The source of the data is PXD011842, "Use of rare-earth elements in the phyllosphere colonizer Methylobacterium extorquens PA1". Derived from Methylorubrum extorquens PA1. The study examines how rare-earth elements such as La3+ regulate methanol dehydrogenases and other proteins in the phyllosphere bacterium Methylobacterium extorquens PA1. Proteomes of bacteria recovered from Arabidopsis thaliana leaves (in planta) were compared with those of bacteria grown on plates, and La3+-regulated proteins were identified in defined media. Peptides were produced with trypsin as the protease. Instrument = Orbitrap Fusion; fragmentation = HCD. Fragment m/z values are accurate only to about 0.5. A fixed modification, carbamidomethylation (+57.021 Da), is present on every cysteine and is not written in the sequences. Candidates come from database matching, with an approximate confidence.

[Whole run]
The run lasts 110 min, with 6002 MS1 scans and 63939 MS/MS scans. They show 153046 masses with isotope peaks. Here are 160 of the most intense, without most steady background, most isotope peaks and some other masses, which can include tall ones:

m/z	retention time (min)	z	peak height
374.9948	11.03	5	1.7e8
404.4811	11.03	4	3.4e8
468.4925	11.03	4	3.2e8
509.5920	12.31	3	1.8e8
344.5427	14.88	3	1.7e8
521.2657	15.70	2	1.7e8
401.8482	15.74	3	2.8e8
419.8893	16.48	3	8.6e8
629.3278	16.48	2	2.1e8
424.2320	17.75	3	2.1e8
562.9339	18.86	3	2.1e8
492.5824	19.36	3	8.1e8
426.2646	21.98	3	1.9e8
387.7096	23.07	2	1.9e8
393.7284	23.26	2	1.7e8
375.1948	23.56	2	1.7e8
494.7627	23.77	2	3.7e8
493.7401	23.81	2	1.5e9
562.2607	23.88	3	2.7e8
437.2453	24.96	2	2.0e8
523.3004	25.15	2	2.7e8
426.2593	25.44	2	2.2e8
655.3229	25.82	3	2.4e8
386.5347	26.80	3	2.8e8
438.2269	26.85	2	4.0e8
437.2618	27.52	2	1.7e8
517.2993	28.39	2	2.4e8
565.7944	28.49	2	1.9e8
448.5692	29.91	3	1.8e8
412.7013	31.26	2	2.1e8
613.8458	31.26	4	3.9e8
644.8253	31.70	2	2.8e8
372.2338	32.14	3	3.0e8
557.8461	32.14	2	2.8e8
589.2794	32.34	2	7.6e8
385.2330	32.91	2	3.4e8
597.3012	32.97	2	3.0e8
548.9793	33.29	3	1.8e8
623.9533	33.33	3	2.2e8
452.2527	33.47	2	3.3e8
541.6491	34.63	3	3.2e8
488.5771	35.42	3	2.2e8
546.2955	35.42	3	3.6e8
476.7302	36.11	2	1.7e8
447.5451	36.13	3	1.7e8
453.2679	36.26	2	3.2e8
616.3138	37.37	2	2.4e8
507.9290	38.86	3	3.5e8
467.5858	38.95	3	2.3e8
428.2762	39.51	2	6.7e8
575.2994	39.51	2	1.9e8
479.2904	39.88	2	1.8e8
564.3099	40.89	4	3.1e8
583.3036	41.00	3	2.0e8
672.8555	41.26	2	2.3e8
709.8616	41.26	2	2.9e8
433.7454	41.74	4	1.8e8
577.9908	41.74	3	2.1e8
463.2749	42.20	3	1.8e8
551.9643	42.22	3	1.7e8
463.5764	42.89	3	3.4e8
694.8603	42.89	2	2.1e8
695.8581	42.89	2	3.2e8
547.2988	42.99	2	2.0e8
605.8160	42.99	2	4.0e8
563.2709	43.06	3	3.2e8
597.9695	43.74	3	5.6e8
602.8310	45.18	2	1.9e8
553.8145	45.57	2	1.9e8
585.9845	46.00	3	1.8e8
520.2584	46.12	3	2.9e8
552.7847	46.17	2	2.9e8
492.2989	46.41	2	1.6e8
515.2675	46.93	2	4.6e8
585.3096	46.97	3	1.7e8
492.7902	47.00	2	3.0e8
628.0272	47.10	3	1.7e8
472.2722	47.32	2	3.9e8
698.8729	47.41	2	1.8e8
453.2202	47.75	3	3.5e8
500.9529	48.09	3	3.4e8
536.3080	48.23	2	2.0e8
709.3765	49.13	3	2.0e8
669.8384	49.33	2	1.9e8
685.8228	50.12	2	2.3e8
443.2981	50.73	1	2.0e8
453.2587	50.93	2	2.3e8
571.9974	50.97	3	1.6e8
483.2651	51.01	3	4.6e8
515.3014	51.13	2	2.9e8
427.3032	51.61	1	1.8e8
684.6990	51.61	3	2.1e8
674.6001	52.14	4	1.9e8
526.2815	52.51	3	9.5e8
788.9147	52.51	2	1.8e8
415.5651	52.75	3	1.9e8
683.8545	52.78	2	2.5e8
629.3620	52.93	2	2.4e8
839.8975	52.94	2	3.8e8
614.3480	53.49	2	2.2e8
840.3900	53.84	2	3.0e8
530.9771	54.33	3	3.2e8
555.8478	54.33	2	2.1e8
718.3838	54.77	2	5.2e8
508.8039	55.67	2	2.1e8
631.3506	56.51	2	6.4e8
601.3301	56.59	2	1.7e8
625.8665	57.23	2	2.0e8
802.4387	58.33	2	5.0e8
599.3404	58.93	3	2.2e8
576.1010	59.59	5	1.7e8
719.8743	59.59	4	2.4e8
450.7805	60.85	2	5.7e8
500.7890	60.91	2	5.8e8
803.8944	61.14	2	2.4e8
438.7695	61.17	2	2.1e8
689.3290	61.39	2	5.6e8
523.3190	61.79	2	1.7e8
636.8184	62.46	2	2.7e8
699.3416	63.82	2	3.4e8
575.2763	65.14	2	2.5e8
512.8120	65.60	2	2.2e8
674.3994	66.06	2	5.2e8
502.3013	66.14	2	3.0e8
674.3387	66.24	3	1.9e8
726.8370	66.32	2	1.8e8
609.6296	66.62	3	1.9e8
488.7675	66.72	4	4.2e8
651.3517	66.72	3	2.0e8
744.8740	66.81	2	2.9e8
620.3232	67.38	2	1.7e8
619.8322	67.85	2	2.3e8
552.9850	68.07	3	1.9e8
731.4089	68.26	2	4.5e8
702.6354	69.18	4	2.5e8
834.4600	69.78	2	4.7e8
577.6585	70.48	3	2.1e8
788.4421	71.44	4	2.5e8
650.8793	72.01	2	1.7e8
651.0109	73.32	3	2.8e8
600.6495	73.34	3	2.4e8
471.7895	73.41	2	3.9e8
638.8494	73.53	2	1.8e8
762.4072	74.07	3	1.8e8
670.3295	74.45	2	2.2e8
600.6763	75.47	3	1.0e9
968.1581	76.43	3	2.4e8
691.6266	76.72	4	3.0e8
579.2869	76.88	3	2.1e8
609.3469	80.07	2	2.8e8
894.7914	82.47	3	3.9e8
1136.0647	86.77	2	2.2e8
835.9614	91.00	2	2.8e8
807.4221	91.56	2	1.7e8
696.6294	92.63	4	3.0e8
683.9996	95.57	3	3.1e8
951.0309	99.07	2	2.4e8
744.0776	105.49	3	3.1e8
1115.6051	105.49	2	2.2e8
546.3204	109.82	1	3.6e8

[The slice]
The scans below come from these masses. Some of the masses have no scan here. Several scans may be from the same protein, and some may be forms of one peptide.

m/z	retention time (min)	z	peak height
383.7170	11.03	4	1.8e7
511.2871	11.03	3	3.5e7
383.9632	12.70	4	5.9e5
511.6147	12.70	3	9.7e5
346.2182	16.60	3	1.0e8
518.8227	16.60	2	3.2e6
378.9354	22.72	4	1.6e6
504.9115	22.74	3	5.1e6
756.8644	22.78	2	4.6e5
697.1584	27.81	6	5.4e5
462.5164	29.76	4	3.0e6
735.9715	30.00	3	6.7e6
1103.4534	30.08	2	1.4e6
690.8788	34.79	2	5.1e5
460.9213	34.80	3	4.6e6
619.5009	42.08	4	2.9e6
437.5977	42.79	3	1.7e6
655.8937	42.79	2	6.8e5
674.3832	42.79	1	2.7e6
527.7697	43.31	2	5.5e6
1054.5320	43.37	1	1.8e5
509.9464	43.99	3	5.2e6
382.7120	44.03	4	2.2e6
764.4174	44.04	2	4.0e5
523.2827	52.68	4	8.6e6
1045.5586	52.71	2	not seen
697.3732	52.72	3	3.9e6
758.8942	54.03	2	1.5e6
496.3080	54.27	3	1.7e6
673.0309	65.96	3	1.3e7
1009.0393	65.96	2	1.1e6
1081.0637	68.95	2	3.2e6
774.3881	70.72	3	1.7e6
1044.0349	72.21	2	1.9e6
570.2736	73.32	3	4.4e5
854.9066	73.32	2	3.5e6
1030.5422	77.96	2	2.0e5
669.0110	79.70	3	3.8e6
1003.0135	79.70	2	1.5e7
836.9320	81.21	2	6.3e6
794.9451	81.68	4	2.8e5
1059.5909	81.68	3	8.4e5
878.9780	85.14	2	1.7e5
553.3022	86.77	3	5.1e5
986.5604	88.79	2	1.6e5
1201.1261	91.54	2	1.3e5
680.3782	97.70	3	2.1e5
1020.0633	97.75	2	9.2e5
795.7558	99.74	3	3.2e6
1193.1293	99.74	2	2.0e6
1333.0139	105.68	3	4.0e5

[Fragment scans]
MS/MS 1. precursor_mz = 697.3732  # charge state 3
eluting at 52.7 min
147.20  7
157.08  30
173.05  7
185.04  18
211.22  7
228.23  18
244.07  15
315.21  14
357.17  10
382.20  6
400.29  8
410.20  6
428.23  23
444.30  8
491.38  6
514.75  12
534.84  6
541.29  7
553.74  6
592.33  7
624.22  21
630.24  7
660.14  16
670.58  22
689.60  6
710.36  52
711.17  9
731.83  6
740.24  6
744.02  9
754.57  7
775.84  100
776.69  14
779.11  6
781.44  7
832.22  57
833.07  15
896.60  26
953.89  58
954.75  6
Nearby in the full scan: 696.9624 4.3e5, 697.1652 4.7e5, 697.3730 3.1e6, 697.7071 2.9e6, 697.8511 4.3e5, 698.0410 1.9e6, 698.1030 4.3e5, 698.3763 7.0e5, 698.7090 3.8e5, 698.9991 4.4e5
Best match: ALDGAIMTAPAHRDPELLAK (good)
From: S-methyl-5'-thioadenosine phosphorylase (mtnP, A0AAX3WB10, Methylorubrum extorquens)
Explained peaks: {"147.20": "y1+", "444.30": "y4+", "670.58": "y6+", "624.22": "y11++", "710.36": "y13++", "775.84": "y14++", "832.22": "y15++", "953.89": "y18++", "185.04": "b2+", "357.17": "b4+", "428.23": "b5+", "541.29": "b6+", "410.20": "b5-H2O+", "157.08": "a2+", "400.29": "a5+"}

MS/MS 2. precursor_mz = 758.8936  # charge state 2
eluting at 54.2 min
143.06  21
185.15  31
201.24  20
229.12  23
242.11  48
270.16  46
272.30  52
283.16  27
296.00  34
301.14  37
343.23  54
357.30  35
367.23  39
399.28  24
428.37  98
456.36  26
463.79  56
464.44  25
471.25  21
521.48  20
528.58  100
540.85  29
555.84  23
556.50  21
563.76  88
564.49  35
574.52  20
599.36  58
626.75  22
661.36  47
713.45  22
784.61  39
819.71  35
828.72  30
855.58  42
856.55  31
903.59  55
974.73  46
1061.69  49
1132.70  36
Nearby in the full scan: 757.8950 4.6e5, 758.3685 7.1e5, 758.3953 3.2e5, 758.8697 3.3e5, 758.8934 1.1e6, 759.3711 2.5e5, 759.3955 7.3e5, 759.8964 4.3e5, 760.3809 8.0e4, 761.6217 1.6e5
Best match: VLTAASALESCAAPR (firm)
From: Trypsin-like peptidase domain-containing protein (KEC54_08130, A0AAX3WMR2, Methylorubrum extorquens)
Explained peaks: {"272.30": "y2+", "343.23": "y3+", "574.52": "y5+", "661.36": "y6+", "903.59": "y8+", "974.73": "y9+", "1061.69": "y10+", "1132.70": "y11+", "456.36": "b5+", "556.50": "y5-H2O+", "367.23": "b4-H2O+", "185.15": "a2+"}

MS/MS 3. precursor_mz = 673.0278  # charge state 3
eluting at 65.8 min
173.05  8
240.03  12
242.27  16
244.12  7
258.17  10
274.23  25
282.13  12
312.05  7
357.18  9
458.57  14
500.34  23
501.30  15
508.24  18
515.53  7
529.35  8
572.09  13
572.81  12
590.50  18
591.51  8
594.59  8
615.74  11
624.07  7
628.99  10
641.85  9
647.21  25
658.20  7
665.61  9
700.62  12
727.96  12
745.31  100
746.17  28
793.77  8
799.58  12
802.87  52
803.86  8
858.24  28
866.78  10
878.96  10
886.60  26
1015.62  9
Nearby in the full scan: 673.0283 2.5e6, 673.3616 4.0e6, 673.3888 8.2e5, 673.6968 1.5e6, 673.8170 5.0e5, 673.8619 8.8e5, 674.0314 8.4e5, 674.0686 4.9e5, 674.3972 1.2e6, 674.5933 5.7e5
Best match: GDIQDPVLGSHVVTVPEVR (firm)
From: Ribosome-binding factor A (rbfA, A9W681, Methylorubrum extorquens)
Explained peaks: {"274.23": "y2+", "500.34": "y4+", "700.62": "y6+", "799.58": "y7+", "590.50": "y11++", "647.21": "y12++", "745.31": "y14++", "802.87": "y15++", "866.78": "y16++", "173.05": "b2+", "529.35": "b5+", "258.17": "a3+"}

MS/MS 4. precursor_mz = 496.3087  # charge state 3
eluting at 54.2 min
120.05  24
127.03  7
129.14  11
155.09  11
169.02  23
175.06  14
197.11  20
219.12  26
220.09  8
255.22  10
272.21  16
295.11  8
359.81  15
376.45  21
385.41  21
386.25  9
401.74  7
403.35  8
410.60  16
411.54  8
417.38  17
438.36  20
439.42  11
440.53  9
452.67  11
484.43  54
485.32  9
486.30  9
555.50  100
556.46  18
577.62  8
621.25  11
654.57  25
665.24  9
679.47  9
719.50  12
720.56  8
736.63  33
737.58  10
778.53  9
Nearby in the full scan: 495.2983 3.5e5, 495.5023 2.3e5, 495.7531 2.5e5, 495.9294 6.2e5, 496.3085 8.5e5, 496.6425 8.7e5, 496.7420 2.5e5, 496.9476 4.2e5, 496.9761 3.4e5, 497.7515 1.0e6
Best match: KPVLPGSGPVAVLPR (firm)
From: GAF domain-containing protein (KEC54_22925, A0AAX3WCP7, Methylorubrum extorquens)
Explained peaks: {"175.06": "y1+", "272.21": "y2+", "385.41": "y3+", "484.43": "y4+", "555.50": "y5+", "654.57": "y6+", "376.45": "y7++", "438.36": "b4+", "679.47": "b7+", "736.63": "b8+", "417.38": "b9++", "255.22": "y2-NH3+", "485.32": "y4+ isotope", "556.46": "y5+ isotope", "737.58": "b8+ isotope"}

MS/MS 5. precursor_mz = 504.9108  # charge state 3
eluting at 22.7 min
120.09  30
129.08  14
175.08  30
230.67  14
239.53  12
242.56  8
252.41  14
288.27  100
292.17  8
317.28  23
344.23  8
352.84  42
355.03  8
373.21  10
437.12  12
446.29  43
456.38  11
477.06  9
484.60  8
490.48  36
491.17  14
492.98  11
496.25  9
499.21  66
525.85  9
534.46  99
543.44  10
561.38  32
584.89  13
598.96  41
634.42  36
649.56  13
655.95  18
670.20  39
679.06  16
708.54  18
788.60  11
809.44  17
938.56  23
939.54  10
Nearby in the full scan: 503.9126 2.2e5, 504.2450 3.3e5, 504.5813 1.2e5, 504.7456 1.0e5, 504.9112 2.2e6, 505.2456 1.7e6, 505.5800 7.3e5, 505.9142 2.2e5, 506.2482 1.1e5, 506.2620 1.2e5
Best match: FRRDETFDEAAR (firm)
From: Ribosome-binding factor A (rbfA, A9W681, Methylorubrum extorquens)
Explained peaks: {"175.08": "y1+", "317.28": "y3+", "446.29": "y4+", "561.38": "y5+", "708.54": "y6+", "355.03": "y6++", "809.44": "y7+", "938.56": "y8+", "230.67": "b3++", "288.27": "b4++", "352.84": "b5++", "477.06": "b7++", "534.46": "b8++", "598.96": "b9++", "634.42": "b10++", "670.20": "b11++", "499.21": "parent-H2O+++", "120.09": "imm(F)", "939.54": "y8+ isotope"}

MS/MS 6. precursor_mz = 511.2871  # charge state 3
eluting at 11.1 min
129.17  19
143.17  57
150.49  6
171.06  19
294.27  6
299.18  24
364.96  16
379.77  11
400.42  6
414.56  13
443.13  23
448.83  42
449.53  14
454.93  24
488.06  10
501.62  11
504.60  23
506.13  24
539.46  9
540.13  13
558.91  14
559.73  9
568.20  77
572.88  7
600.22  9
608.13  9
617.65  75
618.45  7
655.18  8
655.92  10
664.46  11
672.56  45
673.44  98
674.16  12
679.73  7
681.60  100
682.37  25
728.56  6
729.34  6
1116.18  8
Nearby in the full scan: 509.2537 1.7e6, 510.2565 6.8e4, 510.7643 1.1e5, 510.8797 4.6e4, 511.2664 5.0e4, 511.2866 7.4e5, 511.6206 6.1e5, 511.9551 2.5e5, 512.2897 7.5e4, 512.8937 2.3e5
Best match: AVQVGHLVSHSNRK (firm)
From: Large ribosomal subunit protein bL28 (rpmB, A9W6T5, Methylorubrum extorquens)
Explained peaks: {"728.56": "y6+", "364.96": "y6++", "414.56": "y7++", "539.46": "y9++", "568.20": "y10++", "617.65": "y11++", "681.60": "y12++", "171.06": "b2+", "299.18": "b3+", "129.17": "y1-H2O+", "672.56": "y12-H2O++", "143.17": "a2+"}

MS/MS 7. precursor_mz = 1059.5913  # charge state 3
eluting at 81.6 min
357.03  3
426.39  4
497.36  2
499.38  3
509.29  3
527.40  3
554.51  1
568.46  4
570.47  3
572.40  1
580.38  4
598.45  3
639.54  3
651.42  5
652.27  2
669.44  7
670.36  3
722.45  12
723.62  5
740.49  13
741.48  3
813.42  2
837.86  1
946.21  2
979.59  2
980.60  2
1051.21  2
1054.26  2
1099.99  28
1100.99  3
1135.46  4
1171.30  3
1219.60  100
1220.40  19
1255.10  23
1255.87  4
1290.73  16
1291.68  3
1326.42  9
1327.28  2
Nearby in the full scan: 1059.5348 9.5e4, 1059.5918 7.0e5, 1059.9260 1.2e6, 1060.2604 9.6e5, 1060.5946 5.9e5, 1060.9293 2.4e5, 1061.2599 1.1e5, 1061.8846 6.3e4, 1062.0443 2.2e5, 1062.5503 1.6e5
Best match: TPASGLAAAPAAPPLPGVQAEARPAATGLLLGGGR (good)
From: Trypsin-like peptidase domain-containing protein (KEC54_08130, A0AAX3WMR2, Methylorubrum extorquens)
Explained peaks: {"572.40": "y6+", "1099.99": "y23++", "1135.46": "y24++", "1219.60": "y26++", "1255.10": "y27++", "527.40": "b6+", "598.45": "b7+", "669.44": "b8+", "740.49": "b9+", "979.59": "b12+", "509.29": "b6-H2O+", "580.38": "b7-H2O+", "651.42": "b8-H2O+", "722.45": "b9-H2O+", "499.38": "a6+", "570.47": "a7+", "652.27": "b8-H2O+ isotope", "670.36": "b8+ isotope", "723.62": "b9-H2O+ isotope", "741.48": "b9+ isotope"}

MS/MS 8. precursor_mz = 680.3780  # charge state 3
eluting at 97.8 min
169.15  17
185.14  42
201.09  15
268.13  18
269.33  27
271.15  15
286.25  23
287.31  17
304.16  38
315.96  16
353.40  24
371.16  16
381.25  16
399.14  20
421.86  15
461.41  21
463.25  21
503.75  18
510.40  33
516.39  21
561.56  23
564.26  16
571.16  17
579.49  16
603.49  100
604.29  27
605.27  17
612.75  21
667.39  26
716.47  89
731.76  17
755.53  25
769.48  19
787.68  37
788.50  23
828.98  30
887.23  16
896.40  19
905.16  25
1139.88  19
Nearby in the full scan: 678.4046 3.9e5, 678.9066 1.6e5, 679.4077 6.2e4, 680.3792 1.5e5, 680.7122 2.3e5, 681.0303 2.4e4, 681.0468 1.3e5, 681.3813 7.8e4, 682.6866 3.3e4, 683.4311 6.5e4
Best match: LATIPVGTAPFALALSPDER (good)
From: MxaE (mxaE, O30796, Methylorubrum extorquens)
Explained peaks: {"304.16": "y2+", "516.39": "y4+", "603.49": "y5+", "716.47": "y6+", "787.68": "y7+", "185.14": "b2+", "286.25": "b3+", "461.41": "b10++", "1139.88": "b12+", "769.48": "y7-H2O+", "268.13": "b3-H2O+", "381.25": "b4-H2O+", "561.56": "b12-H2O++", "788.50": "y7+ isotope"}

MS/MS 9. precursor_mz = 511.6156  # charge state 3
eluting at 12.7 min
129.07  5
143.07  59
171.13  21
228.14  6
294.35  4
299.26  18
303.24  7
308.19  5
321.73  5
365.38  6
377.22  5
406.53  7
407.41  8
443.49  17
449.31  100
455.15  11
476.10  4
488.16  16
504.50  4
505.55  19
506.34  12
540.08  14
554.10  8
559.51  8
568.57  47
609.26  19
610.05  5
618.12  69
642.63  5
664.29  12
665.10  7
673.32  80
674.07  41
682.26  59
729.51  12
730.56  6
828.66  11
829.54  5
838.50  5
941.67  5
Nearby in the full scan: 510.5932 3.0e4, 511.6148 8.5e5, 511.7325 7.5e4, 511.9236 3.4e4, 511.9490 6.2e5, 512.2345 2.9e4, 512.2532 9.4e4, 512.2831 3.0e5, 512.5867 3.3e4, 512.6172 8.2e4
Relative to scan 6, this peptide measures about 0.99 Da heavier. Recurring here: that scan's b2+, b3+, y6++, y10++ and y11++.
Best match: AVQVGHLVSHSN[+0.9840]RK (good)
From: Large ribosomal subunit protein bL28 (rpmB, A9W6T5, Methylorubrum extorquens)
Explained peaks: {"303.24": "y2+", "642.63": "y5+", "321.73": "y5++", "729.51": "y6+", "365.38": "y6++", "828.66": "y7+", "941.67": "y8+", "540.08": "y9++", "568.57": "y10++", "618.12": "y11++", "682.26": "y12++", "171.13": "b2+", "299.26": "b3+", "559.51": "y10-H2O++", "143.07": "a2+", "455.15": "b5+ or y12+++", "488.16": "y13+++ or y4-NH3+", "609.26": "y11-H2O++ or y11-NH3++", "730.56": "y6+ isotope", "829.54": "y7+ isotope"}

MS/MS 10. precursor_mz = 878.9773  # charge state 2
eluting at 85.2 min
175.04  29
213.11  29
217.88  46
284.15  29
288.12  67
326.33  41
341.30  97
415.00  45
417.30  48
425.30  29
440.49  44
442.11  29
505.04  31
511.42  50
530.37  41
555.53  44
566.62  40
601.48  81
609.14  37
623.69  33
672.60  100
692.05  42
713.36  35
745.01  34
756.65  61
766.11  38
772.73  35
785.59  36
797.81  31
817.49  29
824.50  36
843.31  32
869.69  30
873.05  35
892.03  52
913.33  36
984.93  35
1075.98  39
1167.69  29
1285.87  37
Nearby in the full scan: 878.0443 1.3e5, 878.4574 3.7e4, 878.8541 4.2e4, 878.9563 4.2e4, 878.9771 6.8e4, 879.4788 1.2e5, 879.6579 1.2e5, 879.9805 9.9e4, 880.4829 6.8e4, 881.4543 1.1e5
Best match: AAESLTEAAQIAALEIR (firm)
From: GAF domain-containing protein (KEC54_22925, A0AAX3WCP7, Methylorubrum extorquens)
Explained peaks: {"175.04": "y1+", "288.12": "y2+", "417.30": "y3+", "530.37": "y4+", "601.48": "y5+", "672.60": "y6+", "785.59": "y7+", "984.93": "y9+", "1285.87": "y12+", "1167.69": "y11-NH3+", "341.30": "b4-H2O+", "869.69": "parent-H2O++"}

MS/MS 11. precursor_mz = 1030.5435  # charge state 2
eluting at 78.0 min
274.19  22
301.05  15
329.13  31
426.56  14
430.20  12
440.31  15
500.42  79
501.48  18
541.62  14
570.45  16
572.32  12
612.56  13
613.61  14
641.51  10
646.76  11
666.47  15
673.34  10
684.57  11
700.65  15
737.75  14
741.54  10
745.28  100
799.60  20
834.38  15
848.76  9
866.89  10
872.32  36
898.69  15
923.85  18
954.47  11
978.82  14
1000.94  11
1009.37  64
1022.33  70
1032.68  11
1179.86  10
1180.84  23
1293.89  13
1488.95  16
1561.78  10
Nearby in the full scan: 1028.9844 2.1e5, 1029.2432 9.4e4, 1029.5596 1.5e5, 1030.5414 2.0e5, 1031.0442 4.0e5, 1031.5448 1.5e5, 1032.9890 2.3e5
Against scan 3, the neutral mass is about 43.01 Da heavier. Recurring here: scan 3's y2+, y4+, y6+, y7+, y14++ and y16++. Moved by the same mass: that scan's b5+ to 572.32.
Best match: [+43.0058]-GDIQDPVLGSHVVTVPEVR (fair)
From: Ribosome-binding factor A (rbfA, A9W681, Methylorubrum extorquens), if the peptide is right
Explained peaks: {"274.19": "y2+", "500.42": "y4+", "700.65": "y6+", "799.60": "y7+", "898.69": "y8+", "1179.86": "y11+", "1488.95": "y14+", "745.28": "y14++", "866.89": "y16++", "329.13": "b3+", "572.32": "b5+", "440.31": "b4-NH3+", "501.48": "y4+ isotope"}

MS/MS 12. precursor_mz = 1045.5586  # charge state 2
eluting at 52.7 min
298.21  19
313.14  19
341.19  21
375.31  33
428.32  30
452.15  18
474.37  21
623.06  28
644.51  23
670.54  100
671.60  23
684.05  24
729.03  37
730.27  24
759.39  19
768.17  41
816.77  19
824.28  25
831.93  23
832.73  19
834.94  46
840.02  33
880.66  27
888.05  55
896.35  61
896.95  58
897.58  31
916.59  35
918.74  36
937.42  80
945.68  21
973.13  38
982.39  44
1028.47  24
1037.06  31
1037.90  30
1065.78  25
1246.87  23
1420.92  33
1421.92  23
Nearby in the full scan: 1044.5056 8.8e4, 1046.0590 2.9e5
The same neutral mass as scan 1, in a different charge state and at about the same time. Recurring here: that scan's b5+, y6+ and y15++.
Best match: ALDGAIMTAPAHRDPELLAK (good)
From: S-methyl-5'-thioadenosine phosphorylase (mtnP, A0AAX3WB10, Methylorubrum extorquens)
Explained peaks: {"670.54": "y6+", "1246.87": "y11+", "831.93": "y15++", "896.35": "y17++", "428.32": "b5+", "1420.92": "b14+", "759.39": "b15++", "824.28": "b16++", "880.66": "b17++", "937.42": "b18++", "644.51": "a7+", "671.60": "y6+ isotope", "1421.92": "b14+ isotope"}

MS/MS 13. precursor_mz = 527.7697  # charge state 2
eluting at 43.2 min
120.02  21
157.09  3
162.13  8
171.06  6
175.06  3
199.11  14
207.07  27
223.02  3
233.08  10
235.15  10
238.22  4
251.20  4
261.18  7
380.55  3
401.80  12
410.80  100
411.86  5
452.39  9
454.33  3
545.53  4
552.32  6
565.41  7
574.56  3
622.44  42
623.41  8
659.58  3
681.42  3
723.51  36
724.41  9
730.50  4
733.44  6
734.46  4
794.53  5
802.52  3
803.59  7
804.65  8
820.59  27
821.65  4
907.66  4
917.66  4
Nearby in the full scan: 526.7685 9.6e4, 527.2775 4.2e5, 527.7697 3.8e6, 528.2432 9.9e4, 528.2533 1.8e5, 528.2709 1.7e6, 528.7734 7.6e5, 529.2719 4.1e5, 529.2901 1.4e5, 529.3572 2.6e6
Best match: FSPTGINYR (firm)
From: S-methyl-5'-thioadenosine phosphorylase (mtnP, A0AAX3WB10, Methylorubrum extorquens)
Explained peaks: {"452.39": "y3+", "565.41": "y4+", "622.44": "y5+", "723.51": "y6+", "820.59": "y7+", "410.80": "y7++", "907.66": "y8+", "454.33": "y8++", "235.15": "b2+", "802.52": "y7-H2O+", "803.59": "y7-NH3+", "401.80": "y7-H2O++", "623.41": "y5+ isotope", "724.41": "y6+ isotope", "821.65": "y7+ isotope"}

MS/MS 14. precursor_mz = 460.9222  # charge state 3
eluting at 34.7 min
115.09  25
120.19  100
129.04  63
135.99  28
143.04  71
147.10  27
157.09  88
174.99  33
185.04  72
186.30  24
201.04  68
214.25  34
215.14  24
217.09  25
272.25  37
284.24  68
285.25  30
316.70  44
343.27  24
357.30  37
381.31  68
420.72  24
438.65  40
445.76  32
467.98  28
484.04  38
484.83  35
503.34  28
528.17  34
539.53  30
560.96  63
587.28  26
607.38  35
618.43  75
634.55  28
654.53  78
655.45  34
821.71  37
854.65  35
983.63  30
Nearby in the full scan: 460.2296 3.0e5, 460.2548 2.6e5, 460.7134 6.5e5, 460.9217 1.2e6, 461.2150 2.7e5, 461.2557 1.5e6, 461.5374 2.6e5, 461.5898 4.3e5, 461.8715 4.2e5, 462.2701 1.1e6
Best match: IAAAAEAEGITVHK (firm)
From: S-methyl-5'-thioadenosine phosphorylase (mtnP, A0AAX3WB10, Methylorubrum extorquens)
Explained peaks: {"147.10": "y1+", "284.24": "y2+", "654.53": "y6+", "854.65": "y8+", "983.63": "y9+", "528.17": "y10++", "634.55": "y13++", "185.04": "b2+", "157.09": "a2+", "655.45": "y6+ isotope"}

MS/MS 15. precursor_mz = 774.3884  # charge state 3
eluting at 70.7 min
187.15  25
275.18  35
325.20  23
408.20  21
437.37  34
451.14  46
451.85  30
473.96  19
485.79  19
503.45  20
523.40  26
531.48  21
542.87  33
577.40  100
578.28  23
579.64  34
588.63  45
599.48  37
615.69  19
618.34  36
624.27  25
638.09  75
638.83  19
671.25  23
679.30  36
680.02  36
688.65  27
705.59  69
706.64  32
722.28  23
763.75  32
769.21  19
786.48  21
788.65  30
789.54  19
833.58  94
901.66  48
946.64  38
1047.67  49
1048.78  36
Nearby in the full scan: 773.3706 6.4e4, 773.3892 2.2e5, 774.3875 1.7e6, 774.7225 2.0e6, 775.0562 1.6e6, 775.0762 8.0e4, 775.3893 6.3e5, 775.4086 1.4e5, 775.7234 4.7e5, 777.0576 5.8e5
Best match: CRFLPNLCNVTLQSDTLNR (firm)
From: Large ribosomal subunit protein bL28 (rpmB, A9W6T5, Methylorubrum extorquens)
Explained peaks: {"503.45": "y4+", "618.34": "y5+", "705.59": "y6+", "833.58": "y7+", "946.64": "y8+", "473.96": "y8++", "1047.67": "y9+", "577.40": "b4+", "788.65": "b6+", "901.66": "b7+", "531.48": "b8++", "588.63": "b9++", "638.09": "b10++", "688.65": "b11++", "578.28": "b4+ isotope", "706.64": "y6+ isotope", "789.54": "b6+ isotope", "1048.78": "y9+ isotope"}

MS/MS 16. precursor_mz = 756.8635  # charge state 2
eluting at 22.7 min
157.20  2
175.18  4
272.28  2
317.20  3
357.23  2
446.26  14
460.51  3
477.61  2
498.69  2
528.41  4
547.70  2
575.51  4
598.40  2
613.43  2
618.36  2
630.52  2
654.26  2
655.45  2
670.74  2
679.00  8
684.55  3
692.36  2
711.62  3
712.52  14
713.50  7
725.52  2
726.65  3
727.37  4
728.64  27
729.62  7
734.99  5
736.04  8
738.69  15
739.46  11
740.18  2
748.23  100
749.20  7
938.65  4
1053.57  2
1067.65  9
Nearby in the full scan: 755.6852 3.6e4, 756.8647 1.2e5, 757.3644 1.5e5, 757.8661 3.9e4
The same neutral mass as scan 5, at another charge and at about the same time. Shared peaks include that scan's y1+, y3+, y4+ and y8+.
Best match: FRRDETFDEAAR (good)
From: Ribosome-binding factor A (rbfA, A9W681, Methylorubrum extorquens)
Explained peaks: {"175.18": "y1+", "317.20": "y3+", "446.26": "y4+", "938.65": "y8+", "1053.57": "y9+", "460.51": "b3+", "575.51": "b4+", "1067.65": "b8+", "157.20": "y1-H2O+", "748.23": "parent-H2O++"}

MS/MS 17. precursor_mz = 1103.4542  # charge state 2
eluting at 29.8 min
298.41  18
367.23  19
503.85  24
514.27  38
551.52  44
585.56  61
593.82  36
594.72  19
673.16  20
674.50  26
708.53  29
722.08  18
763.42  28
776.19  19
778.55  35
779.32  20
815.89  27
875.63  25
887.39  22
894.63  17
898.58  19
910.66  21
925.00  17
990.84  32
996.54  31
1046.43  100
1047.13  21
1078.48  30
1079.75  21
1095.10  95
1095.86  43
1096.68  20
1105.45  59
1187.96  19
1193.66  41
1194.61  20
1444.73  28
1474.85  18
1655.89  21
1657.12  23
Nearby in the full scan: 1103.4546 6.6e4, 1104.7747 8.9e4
Best match: DLESAPREDDEGEPDSSSRD (good)
From: Ribosome-binding factor A (rbfA, A9W681, Methylorubrum extorquens)
Explained peaks: {"551.52": "y5+", "763.42": "y7+", "1078.48": "y10+", "1193.66": "y11+", "925.00": "y17++", "1046.43": "y19++", "898.58": "b8+", "1655.89": "b15+", "996.54": "b9-NH3+", "1194.61": "y11+ isotope"}

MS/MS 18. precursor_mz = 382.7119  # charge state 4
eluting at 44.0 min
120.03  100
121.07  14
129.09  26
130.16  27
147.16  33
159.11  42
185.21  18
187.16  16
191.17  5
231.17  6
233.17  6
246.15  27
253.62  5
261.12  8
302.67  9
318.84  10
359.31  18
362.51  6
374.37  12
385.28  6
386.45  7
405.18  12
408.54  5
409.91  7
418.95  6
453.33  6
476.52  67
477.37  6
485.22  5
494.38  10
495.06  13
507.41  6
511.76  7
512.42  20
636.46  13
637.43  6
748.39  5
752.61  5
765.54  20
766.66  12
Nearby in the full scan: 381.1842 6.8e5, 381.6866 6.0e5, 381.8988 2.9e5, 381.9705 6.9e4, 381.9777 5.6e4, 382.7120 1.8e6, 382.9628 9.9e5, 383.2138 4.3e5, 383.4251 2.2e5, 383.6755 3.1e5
Best match: SVEHRGGLDAFLVK (firm)
From: Large ribosomal subunit protein bL28 (rpmB, A9W6T5, Methylorubrum extorquens)
Explained peaks: {"147.16": "y1+", "246.15": "y2+", "359.31": "y3+", "253.62": "y4++", "405.18": "y11+++", "187.16": "b2+", "453.33": "b4+", "362.51": "b7++", "418.95": "b8++", "476.52": "b9++", "511.76": "b10++", "129.09": "y1-H2O+", "130.16": "y1-NH3+", "409.91": "b8-H2O++", "159.11": "a2+", "120.03": "imm(F)"}

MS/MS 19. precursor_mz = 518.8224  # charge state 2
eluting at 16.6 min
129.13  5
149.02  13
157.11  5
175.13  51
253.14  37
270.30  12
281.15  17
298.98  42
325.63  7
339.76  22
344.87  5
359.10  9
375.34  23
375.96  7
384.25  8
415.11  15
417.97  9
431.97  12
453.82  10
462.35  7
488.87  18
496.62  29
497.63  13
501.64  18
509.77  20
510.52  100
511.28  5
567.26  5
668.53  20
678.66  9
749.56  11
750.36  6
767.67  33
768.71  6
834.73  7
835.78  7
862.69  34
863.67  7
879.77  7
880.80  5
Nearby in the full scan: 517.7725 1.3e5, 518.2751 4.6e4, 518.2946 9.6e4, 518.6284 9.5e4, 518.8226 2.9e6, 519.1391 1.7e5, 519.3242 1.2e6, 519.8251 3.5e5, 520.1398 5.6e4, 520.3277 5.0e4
Best match: LRVTAHALR (firm)
From: Large ribosomal subunit protein bL28 (rpmB, A9W6T5, Methylorubrum extorquens)
Explained peaks: {"175.13": "y1+", "359.10": "y3+", "496.62": "y4+", "668.53": "y6+", "767.67": "y7+", "462.35": "y8++", "270.30": "b2+", "678.66": "b6+", "749.56": "b7+", "862.69": "b8+", "431.97": "b8++", "157.11": "y1-H2O+", "253.14": "b2-NH3+", "834.73": "a8+", "375.34": "b7++ or y7-H2O++", "509.77": "parent-H2O++", "750.36": "b7+ isotope", "768.71": "y7+ isotope", "863.67": "b8+ isotope"}

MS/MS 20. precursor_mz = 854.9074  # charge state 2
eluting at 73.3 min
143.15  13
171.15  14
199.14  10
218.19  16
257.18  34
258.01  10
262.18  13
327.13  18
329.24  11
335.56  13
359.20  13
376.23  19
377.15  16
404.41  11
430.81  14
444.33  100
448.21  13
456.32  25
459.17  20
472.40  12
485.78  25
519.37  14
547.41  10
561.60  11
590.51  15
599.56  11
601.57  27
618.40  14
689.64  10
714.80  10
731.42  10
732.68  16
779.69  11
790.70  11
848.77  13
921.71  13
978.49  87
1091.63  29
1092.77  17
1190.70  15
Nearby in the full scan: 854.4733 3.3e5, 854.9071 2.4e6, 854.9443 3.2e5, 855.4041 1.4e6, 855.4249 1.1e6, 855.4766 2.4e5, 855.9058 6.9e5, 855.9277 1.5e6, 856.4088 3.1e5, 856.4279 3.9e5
Best match: AANFDVIGMTNMPEAK (firm)
From: S-methyl-5'-thioadenosine phosphorylase (mtnP, A0AAX3WB10, Methylorubrum extorquens)
Explained peaks: {"218.19": "y2+", "444.33": "y4+", "978.49": "y9+", "1091.63": "y10+", "1190.70": "y11+", "143.15": "b2+", "257.18": "b3+", "404.41": "b4+", "519.37": "b5+", "618.40": "b6+", "731.42": "b7+", "329.24": "y3-H2O+", "376.23": "a4+", "1092.77": "y10+ isotope"}

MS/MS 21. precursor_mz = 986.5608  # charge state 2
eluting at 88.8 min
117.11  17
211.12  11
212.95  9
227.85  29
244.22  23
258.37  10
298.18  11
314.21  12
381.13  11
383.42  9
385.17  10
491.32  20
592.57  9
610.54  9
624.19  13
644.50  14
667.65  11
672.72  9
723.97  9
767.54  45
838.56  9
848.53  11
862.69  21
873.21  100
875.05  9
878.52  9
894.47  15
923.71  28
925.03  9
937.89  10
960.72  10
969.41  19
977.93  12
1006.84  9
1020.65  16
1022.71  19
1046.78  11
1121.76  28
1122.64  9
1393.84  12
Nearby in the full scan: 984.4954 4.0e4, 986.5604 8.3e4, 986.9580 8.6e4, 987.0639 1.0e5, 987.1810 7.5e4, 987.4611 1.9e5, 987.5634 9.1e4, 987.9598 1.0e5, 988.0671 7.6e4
Best match: VQPDPASGVVVGVPEALLPK (good)
From: Trypsin-like peptidase domain-containing protein (KEC54_08130, A0AAX3WMR2, Methylorubrum extorquens)
Explained peaks: {"244.22": "y2+", "767.54": "y7+", "923.71": "y9+", "1022.71": "y10+", "1121.76": "y11+", "873.21": "y18++", "848.53": "y8-H2O+", "211.12": "b2-NH3+", "977.93": "parent-H2O++", "1122.64": "y11+ isotope"}

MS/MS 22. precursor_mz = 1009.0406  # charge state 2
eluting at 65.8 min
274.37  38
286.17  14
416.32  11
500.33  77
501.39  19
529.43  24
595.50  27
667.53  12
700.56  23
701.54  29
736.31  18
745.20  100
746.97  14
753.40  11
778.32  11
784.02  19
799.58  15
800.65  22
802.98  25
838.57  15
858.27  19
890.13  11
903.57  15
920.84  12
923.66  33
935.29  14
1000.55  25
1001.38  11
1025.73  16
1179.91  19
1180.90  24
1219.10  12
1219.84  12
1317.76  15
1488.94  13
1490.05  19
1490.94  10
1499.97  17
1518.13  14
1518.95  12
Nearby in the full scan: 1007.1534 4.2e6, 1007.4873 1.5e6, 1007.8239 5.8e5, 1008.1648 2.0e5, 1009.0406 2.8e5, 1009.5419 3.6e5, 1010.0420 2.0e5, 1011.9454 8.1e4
The same neutral mass as scan 3, at another charge and at about the same time. The peaks in common include that scan's b5+, y2+, y4+, y6+, y7+ and y14++.
Best match: GDIQDPVLGSHVVTVPEVR (good)
From: Ribosome-binding factor A (rbfA, A9W681, Methylorubrum extorquens)
Explained peaks: {"274.37": "y2+", "500.33": "y4+", "700.56": "y6+", "799.58": "y7+", "1179.91": "y11+", "1488.94": "y14+", "745.20": "y14++", "286.17": "b3+", "529.43": "b5+", "838.57": "b8+", "1317.76": "b13+", "1499.97": "b15-H2O+"}

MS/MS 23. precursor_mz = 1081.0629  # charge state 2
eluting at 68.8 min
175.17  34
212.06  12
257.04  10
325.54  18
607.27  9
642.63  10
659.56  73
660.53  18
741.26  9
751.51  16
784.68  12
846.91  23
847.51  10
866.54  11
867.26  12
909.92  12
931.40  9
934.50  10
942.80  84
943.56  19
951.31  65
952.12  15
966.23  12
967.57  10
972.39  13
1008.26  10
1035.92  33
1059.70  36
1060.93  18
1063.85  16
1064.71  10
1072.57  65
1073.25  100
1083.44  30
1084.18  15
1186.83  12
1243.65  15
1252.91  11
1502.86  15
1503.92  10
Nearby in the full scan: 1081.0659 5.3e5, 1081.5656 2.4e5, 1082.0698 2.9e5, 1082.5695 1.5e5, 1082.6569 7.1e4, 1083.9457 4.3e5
Best match: FLPNLCNVTLQSDTLNRR (tentative)
From: Large ribosomal subunit protein bL28 (rpmB, A9W6T5, Methylorubrum extorquens), if the peptide is right
Explained peaks: {"175.17": "y1+", "659.56": "y5+", "951.31": "y16++", "1059.70": "b9+", "1502.86": "b13+", "1186.83": "y10-NH3+", "660.53": "y5+ isotope", "1503.92": "b13+ isotope"}

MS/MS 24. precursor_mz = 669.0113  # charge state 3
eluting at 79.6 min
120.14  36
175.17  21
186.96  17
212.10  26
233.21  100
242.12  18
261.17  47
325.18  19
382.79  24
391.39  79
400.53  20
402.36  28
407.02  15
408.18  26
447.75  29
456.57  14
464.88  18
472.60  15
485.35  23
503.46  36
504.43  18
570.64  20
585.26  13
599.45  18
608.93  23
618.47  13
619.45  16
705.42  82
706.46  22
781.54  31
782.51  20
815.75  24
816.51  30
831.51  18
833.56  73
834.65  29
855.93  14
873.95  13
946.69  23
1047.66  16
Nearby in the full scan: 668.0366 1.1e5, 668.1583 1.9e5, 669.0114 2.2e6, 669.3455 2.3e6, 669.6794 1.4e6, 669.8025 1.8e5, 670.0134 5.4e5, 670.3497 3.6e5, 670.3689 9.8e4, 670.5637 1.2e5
Compared with scan 15, the neutral mass is about 316.13 Da lighter. Shared peaks include that scan's y4+, y5+, y6+, y7+, y8+ and y9+. Moved by the same mass: that scan's b4+ to 261.17 (b2+ here).
Best match: FLPNLCNVTLQSDTLNR (firm)
From: Large ribosomal subunit protein bL28 (rpmB, A9W6T5, Methylorubrum extorquens)
Explained peaks: {"175.17": "y1+", "402.36": "y3+", "503.46": "y4+", "618.47": "y5+", "705.42": "y6+", "833.56": "y7+", "946.69": "y8+", "1047.66": "y9+", "261.17": "b2+", "485.35": "y4-H2O+", "816.51": "y7-NH3+", "464.88": "y8-H2O++", "233.21": "a2+", "831.51": "a7+", "120.14": "imm(F)", "706.46": "y6+ isotope", "834.65": "y7+ isotope"}

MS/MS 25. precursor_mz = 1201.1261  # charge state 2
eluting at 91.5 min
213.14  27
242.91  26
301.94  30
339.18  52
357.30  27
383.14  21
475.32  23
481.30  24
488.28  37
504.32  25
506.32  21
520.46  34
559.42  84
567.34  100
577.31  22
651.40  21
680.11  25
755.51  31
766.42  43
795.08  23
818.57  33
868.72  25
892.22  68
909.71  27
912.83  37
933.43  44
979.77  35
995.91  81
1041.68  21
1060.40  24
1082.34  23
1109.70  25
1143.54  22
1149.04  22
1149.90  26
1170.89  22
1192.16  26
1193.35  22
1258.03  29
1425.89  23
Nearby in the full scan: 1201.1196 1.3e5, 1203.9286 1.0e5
Best match: LATAYVM[+15.9949]PLGGQDEAPVIAALER (good)
From: Ribosome-binding factor A (rbfA, A9W681, Methylorubrum extorquens)
Explained peaks: {"488.28": "y4+", "559.42": "y5+", "868.72": "y8+", "1425.89": "y14+", "818.57": "y16++", "892.22": "y17++", "357.30": "b4+", "520.46": "b5+", "766.42": "b7+", "339.18": "b4-H2O+", "1192.16": "parent-H2O++"}

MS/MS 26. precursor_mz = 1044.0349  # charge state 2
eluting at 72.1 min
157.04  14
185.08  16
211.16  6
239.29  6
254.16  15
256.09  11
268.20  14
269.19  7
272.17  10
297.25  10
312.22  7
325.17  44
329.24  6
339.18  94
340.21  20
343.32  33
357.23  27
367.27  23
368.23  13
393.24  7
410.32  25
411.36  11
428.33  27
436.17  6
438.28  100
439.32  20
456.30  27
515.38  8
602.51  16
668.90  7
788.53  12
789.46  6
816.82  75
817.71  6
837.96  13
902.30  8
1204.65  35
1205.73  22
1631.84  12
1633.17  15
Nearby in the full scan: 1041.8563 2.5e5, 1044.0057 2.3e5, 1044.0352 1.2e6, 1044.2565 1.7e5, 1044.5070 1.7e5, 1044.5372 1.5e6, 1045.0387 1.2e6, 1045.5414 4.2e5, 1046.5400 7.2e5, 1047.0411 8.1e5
Best match: AIATVPAGAMPYGVSVSPDGAR (tentative) / ALATVPAGAMPYGVSVSPDGAR (speculative)
These differ only by I and L, which have the same mass.
From: MxaE (mxaE, O30796, Methylorubrum extorquens)
Explained peaks for the first candidate: {"515.38": "y5+", "788.53": "y8+", "1204.65": "y12+", "1631.84": "y17+", "816.82": "y17++", "185.08": "b2+", "256.09": "b3+", "357.23": "b4+", "456.30": "b5+", "239.29": "b3-NH3+", "339.18": "b4-H2O+", "438.28": "b5-H2O+", "329.24": "a4+", "428.33": "a5+", "157.04": "a2+ or y1-H2O+", "439.32": "b5-H2O+ isotope", "789.46": "y8+ isotope", "1205.73": "y12+ isotope"}

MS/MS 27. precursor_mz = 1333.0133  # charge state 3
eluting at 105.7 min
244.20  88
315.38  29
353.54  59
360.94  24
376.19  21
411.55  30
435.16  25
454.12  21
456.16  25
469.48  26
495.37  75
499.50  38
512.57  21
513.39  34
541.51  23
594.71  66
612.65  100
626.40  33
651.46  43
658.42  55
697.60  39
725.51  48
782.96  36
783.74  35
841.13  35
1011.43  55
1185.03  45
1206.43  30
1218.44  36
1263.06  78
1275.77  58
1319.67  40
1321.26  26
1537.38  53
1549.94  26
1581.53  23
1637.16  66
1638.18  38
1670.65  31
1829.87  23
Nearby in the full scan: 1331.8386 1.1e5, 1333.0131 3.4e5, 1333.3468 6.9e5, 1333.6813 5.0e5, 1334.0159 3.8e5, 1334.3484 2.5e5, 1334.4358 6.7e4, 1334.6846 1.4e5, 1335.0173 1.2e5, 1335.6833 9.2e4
Best match: TAAVLGVIGGSGVYDLPGLEDVREEAITSPWGEPSDALR (tentative)
From: S-methyl-5'-thioadenosine phosphorylase (mtnP, A0AAX3WB10, Methylorubrum extorquens), if the peptide is right
Explained peaks: {"658.42": "y6+", "1263.06": "y23++", "1637.16": "y31++", "1275.77": "y37+++", "244.20": "b3+", "513.39": "b6+", "725.51": "b8+", "1670.65": "b33++", "495.37": "b6-H2O+"}

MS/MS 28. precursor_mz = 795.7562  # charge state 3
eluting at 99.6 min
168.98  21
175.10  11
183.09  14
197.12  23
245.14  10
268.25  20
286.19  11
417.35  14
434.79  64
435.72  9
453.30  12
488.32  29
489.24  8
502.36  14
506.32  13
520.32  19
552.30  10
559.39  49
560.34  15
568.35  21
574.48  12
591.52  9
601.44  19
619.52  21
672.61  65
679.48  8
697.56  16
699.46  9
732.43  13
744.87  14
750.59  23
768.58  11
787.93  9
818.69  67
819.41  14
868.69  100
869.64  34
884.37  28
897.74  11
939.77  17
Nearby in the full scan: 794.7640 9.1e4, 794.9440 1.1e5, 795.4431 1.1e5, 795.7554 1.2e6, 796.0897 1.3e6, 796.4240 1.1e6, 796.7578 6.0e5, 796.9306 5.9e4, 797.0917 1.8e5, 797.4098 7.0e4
Compared with scan 25, the neutral mass is about 15.99 Da lighter. The peaks in common include that scan's b5+, y4+, y5+, y8+ and y16++. Shifted by that mass, divided by the ion's charge: that scan's b7+ to 750.59, y17++ to 884.37.
Best match: LATAYVMPLGGQDEAPVIAALER (firm)
From: Ribosome-binding factor A (rbfA, A9W681, Methylorubrum extorquens)
Explained peaks: {"175.10": "y1+", "417.35": "y3+", "488.32": "y4+", "559.39": "y5+", "672.61": "y6+", "868.69": "y8+", "434.79": "y8++", "939.77": "y9+", "818.69": "y16++", "884.37": "y17++", "520.32": "b5+", "619.52": "b6+", "750.59": "b7+", "268.25": "b3-H2O+", "502.36": "b5-H2O+", "601.44": "b6-H2O+", "732.43": "b7-H2O+", "591.52": "a6+", "286.19": "b3+ or y2-H2O+", "489.24": "y4+ isotope", "560.34": "y5+ isotope", "869.64": "y8+ isotope"}

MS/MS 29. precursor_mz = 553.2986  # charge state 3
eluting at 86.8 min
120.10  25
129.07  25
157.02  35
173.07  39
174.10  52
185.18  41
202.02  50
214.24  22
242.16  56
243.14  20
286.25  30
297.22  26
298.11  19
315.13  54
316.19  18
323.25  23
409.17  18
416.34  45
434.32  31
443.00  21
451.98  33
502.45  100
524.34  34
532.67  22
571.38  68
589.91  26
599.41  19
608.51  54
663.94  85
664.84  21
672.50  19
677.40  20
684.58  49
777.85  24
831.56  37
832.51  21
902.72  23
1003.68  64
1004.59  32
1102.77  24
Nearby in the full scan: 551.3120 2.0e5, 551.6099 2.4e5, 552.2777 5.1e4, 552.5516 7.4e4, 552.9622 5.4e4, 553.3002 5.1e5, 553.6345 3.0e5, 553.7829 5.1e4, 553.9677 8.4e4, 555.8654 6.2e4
Best match: NSLQIVTAFLHMQR (firm)
From: GAF domain-containing protein (KEC54_22925, A0AAX3WCP7, Methylorubrum extorquens)
Explained peaks: {"434.32": "y3+", "571.38": "y4+", "684.58": "y5+", "831.56": "y6+", "902.72": "y7+", "451.98": "y7++", "1003.68": "y8+", "502.45": "y8++", "1102.77": "y9+", "608.51": "y10++", "672.50": "y11++", "202.02": "b2+", "315.13": "b3+", "599.41": "y10-H2O++", "185.18": "b2-NH3+", "297.22": "b3-H2O+", "174.10": "a2+", "286.25": "y2-NH3+ or y4++", "416.34": "y3-H2O+ or y6++", "120.10": "imm(F)", "832.51": "y6+ isotope", "1004.59": "y8+ isotope"}

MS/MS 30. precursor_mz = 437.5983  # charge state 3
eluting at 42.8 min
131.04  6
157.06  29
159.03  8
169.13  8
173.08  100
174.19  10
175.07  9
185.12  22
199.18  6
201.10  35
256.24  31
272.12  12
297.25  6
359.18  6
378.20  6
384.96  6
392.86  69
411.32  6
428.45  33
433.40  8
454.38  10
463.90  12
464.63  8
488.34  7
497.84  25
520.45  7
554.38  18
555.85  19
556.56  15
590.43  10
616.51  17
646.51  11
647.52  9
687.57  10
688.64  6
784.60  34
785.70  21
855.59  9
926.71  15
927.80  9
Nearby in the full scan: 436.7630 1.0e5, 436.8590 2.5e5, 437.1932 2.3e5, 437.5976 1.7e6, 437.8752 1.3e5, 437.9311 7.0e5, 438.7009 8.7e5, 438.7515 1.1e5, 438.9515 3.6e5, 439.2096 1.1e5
Best match: SLAIAAPAKEALR (firm)
From: MxaE (mxaE, O30796, Methylorubrum extorquens)
Explained peaks: {"488.34": "y4+", "616.51": "y5+", "687.57": "y6+", "784.60": "y7+", "392.86": "y7++", "855.59": "y8+", "428.45": "y8++", "926.71": "y9+", "463.90": "y9++", "520.45": "y10++", "555.85": "y11++", "201.10": "b2+", "688.64": "y6+ isotope", "785.70": "y7+ isotope", "927.80": "y9+ isotope"}

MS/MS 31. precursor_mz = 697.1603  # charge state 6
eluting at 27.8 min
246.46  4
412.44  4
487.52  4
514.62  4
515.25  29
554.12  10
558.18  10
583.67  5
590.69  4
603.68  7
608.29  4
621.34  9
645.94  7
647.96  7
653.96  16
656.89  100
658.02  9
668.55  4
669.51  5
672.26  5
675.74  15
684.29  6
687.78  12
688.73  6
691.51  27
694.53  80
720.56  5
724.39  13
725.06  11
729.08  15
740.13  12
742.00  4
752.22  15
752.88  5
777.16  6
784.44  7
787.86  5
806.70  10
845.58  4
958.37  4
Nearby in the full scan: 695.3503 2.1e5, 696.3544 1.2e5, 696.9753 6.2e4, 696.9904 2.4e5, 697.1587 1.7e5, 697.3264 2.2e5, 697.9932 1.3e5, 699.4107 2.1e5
Best match: not identified

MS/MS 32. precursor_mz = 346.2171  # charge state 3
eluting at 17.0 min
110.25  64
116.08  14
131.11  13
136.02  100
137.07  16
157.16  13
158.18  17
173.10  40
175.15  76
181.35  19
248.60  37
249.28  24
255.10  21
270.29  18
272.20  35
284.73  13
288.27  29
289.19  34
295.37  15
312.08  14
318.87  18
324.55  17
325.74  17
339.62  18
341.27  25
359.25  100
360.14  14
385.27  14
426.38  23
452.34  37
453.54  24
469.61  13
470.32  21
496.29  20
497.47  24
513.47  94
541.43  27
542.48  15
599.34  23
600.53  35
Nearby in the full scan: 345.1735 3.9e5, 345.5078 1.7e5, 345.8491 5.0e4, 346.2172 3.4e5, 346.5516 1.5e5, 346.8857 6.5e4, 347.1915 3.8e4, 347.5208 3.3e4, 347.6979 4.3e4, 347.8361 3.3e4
Same neutral mass as scan 19, in a different charge state and at about the same time. Shared peaks include that scan's y1+, y3+ and y4+.
Best match: LRVTAHALR (firm)
From: Large ribosomal subunit protein bL28 (rpmB, A9W6T5, Methylorubrum extorquens)
Explained peaks: {"175.15": "y1+", "288.27": "y2+", "359.25": "y3+", "496.29": "y4+", "248.60": "y4++", "470.32": "b4+", "541.43": "b5+", "157.16": "y1-H2O+", "452.34": "b4-H2O+", "270.29": "b2+ or y2-H2O+", "341.27": "a3+ or y3-H2O+", "110.25": "imm(H)", "360.14": "y3+ isotope"}

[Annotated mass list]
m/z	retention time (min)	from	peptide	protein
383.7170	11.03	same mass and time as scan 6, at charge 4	AVQVGHLVSHSNRK	rpmB
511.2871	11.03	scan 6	AVQVGHLVSHSNRK	rpmB
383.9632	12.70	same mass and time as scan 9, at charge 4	AVQVGHLVSHSN[+0.9840]RK	rpmB
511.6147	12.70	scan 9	AVQVGHLVSHSN[+0.9840]RK	rpmB
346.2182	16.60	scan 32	LRVTAHALR	rpmB
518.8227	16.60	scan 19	LRVTAHALR	rpmB
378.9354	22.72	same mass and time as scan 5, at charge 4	FRRDETFDEAAR	rbfA
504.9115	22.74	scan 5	FRRDETFDEAAR	rbfA
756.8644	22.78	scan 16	FRRDETFDEAAR	rbfA
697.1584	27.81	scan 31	unassigned	-
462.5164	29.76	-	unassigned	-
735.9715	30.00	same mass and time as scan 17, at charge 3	DLESAPREDDEGEPDSSSRD	rbfA
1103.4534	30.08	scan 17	DLESAPREDDEGEPDSSSRD	rbfA
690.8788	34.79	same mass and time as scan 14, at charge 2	IAAAAEAEGITVHK	mtnP
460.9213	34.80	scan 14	IAAAAEAEGITVHK	mtnP
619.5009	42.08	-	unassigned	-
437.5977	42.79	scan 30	SLAIAAPAKEALR	mxaE
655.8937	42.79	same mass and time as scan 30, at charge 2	SLAIAAPAKEALR	mxaE
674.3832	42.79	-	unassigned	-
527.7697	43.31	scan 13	FSPTGINYR	mtnP
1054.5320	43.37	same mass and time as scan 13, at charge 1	FSPTGINYR	mtnP
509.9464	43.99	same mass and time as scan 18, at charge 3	SVEHRGGLDAFLVK	rpmB
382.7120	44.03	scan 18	SVEHRGGLDAFLVK	rpmB
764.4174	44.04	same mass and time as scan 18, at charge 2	SVEHRGGLDAFLVK	rpmB
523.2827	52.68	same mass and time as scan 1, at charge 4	ALDGAIMTAPAHRDPELLAK	mtnP
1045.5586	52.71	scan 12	ALDGAIMTAPAHRDPELLAK	mtnP
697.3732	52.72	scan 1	ALDGAIMTAPAHRDPELLAK	mtnP
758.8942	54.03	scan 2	VLTAASALESCAAPR	Trypsin-like peptidase domain-containing protein (A0AAX3WMR2)
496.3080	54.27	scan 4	KPVLPGSGPVAVLPR	GAF domain-containing protein (A0AAX3WCP7)
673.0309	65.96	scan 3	GDIQDPVLGSHVVTVPEVR	rbfA
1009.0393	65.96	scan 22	GDIQDPVLGSHVVTVPEVR	rbfA
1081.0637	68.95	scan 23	FLPNLCNVTLQSDTLNRR (uncertain)	rpmB, if the peptide is right
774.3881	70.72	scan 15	CRFLPNLCNVTLQSDTLNR	rpmB
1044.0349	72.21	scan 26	AIATVPAGAMPYGVSVSPDGAR (I or L uncertain)	mxaE
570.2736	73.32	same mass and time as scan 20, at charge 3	AANFDVIGMTNMPEAK	mtnP
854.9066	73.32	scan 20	AANFDVIGMTNMPEAK	mtnP
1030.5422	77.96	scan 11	[+43.0058]-GDIQDPVLGSHVVTVPEVR (uncertain)	rbfA, if the peptide is right
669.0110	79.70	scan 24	FLPNLCNVTLQSDTLNR	rpmB
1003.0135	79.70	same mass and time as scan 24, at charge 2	FLPNLCNVTLQSDTLNR	rpmB
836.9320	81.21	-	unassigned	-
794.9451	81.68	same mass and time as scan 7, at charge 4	TPASGLAAAPAAPPLPGVQAEARPAATGLLLGGGR	Trypsin-like peptidase domain-containing protein (A0AAX3WMR2)
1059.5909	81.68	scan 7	TPASGLAAAPAAPPLPGVQAEARPAATGLLLGGGR	Trypsin-like peptidase domain-containing protein (A0AAX3WMR2)
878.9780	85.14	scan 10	AAESLTEAAQIAALEIR	GAF domain-containing protein (A0AAX3WCP7)
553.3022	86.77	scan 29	NSLQIVTAFLHMQR	GAF domain-containing protein (A0AAX3WCP7)
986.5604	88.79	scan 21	VQPDPASGVVVGVPEALLPK	Trypsin-like peptidase domain-containing protein (A0AAX3WMR2)
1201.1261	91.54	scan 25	LATAYVM[+15.9949]PLGGQDEAPVIAALER	rbfA
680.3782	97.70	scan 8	LATIPVGTAPFALALSPDER	mxaE
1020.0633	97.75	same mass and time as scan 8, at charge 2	LATIPVGTAPFALALSPDER	mxaE
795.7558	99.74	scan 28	LATAYVMPLGGQDEAPVIAALER	rbfA
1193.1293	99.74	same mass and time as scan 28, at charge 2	LATAYVMPLGGQDEAPVIAALER	rbfA
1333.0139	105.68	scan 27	TAAVLGVIGGSGVYDLPGLEDVREEAITSPWGEPSDALR (uncertain)	mtnP, if the peptide is right

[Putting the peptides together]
- Scans 1, 12, 13, 14 and 20: 4 peptides of S-methyl-5'-thioadenosine phosphorylase (mtnP, A0AAX3WB10, Methylorubrum extorquens). These scans cover residues 61-69, 141-154, 177-192 and 261-280 of its 291 residues. Scan 27 may belong here too.
- Scans 2, 7 and 21: 3 peptides of Trypsin-like peptidase domain-containing protein (KEC54_08130, A0AAX3WMR2, Methylorubrum extorquens). These scans cover residues 130-149 and 277-326 of its 491 residues.
- Scans 3, 5, 16, 17, 22, 25 and 28: 4 peptides of Ribosome-binding factor A (rbfA, A9W681, Methylorubrum extorquens). These scans cover residues 32-50, 57-79, 102-113 and 126-145 of its 145 residues. Scan 11 may belong here too.
- Scans 4, 10 and 29: 3 peptides of GAF domain-containing protein (KEC54_22925, A0AAX3WCP7, Methylorubrum extorquens). These scans cover residues 294-310, 605-619 and 692-705 of its 875 residues.
- Scans 6, 9, 15, 18, 19, 24 and 32: 5 peptides of Large ribosomal subunit protein bL28 (rpmB, A9W6T5, Methylorubrum extorquens). These scans cover residues 11-24, 27-45 and 49-71 of its 101 residues. Scan 23 may belong here too.
- Scans 8, 26 and 30: 3 peptides of MxaE (mxaE, O30796, Methylorubrum extorquens). These scans cover residues 134-153, 175-196 and 269-281 of its 281 residues.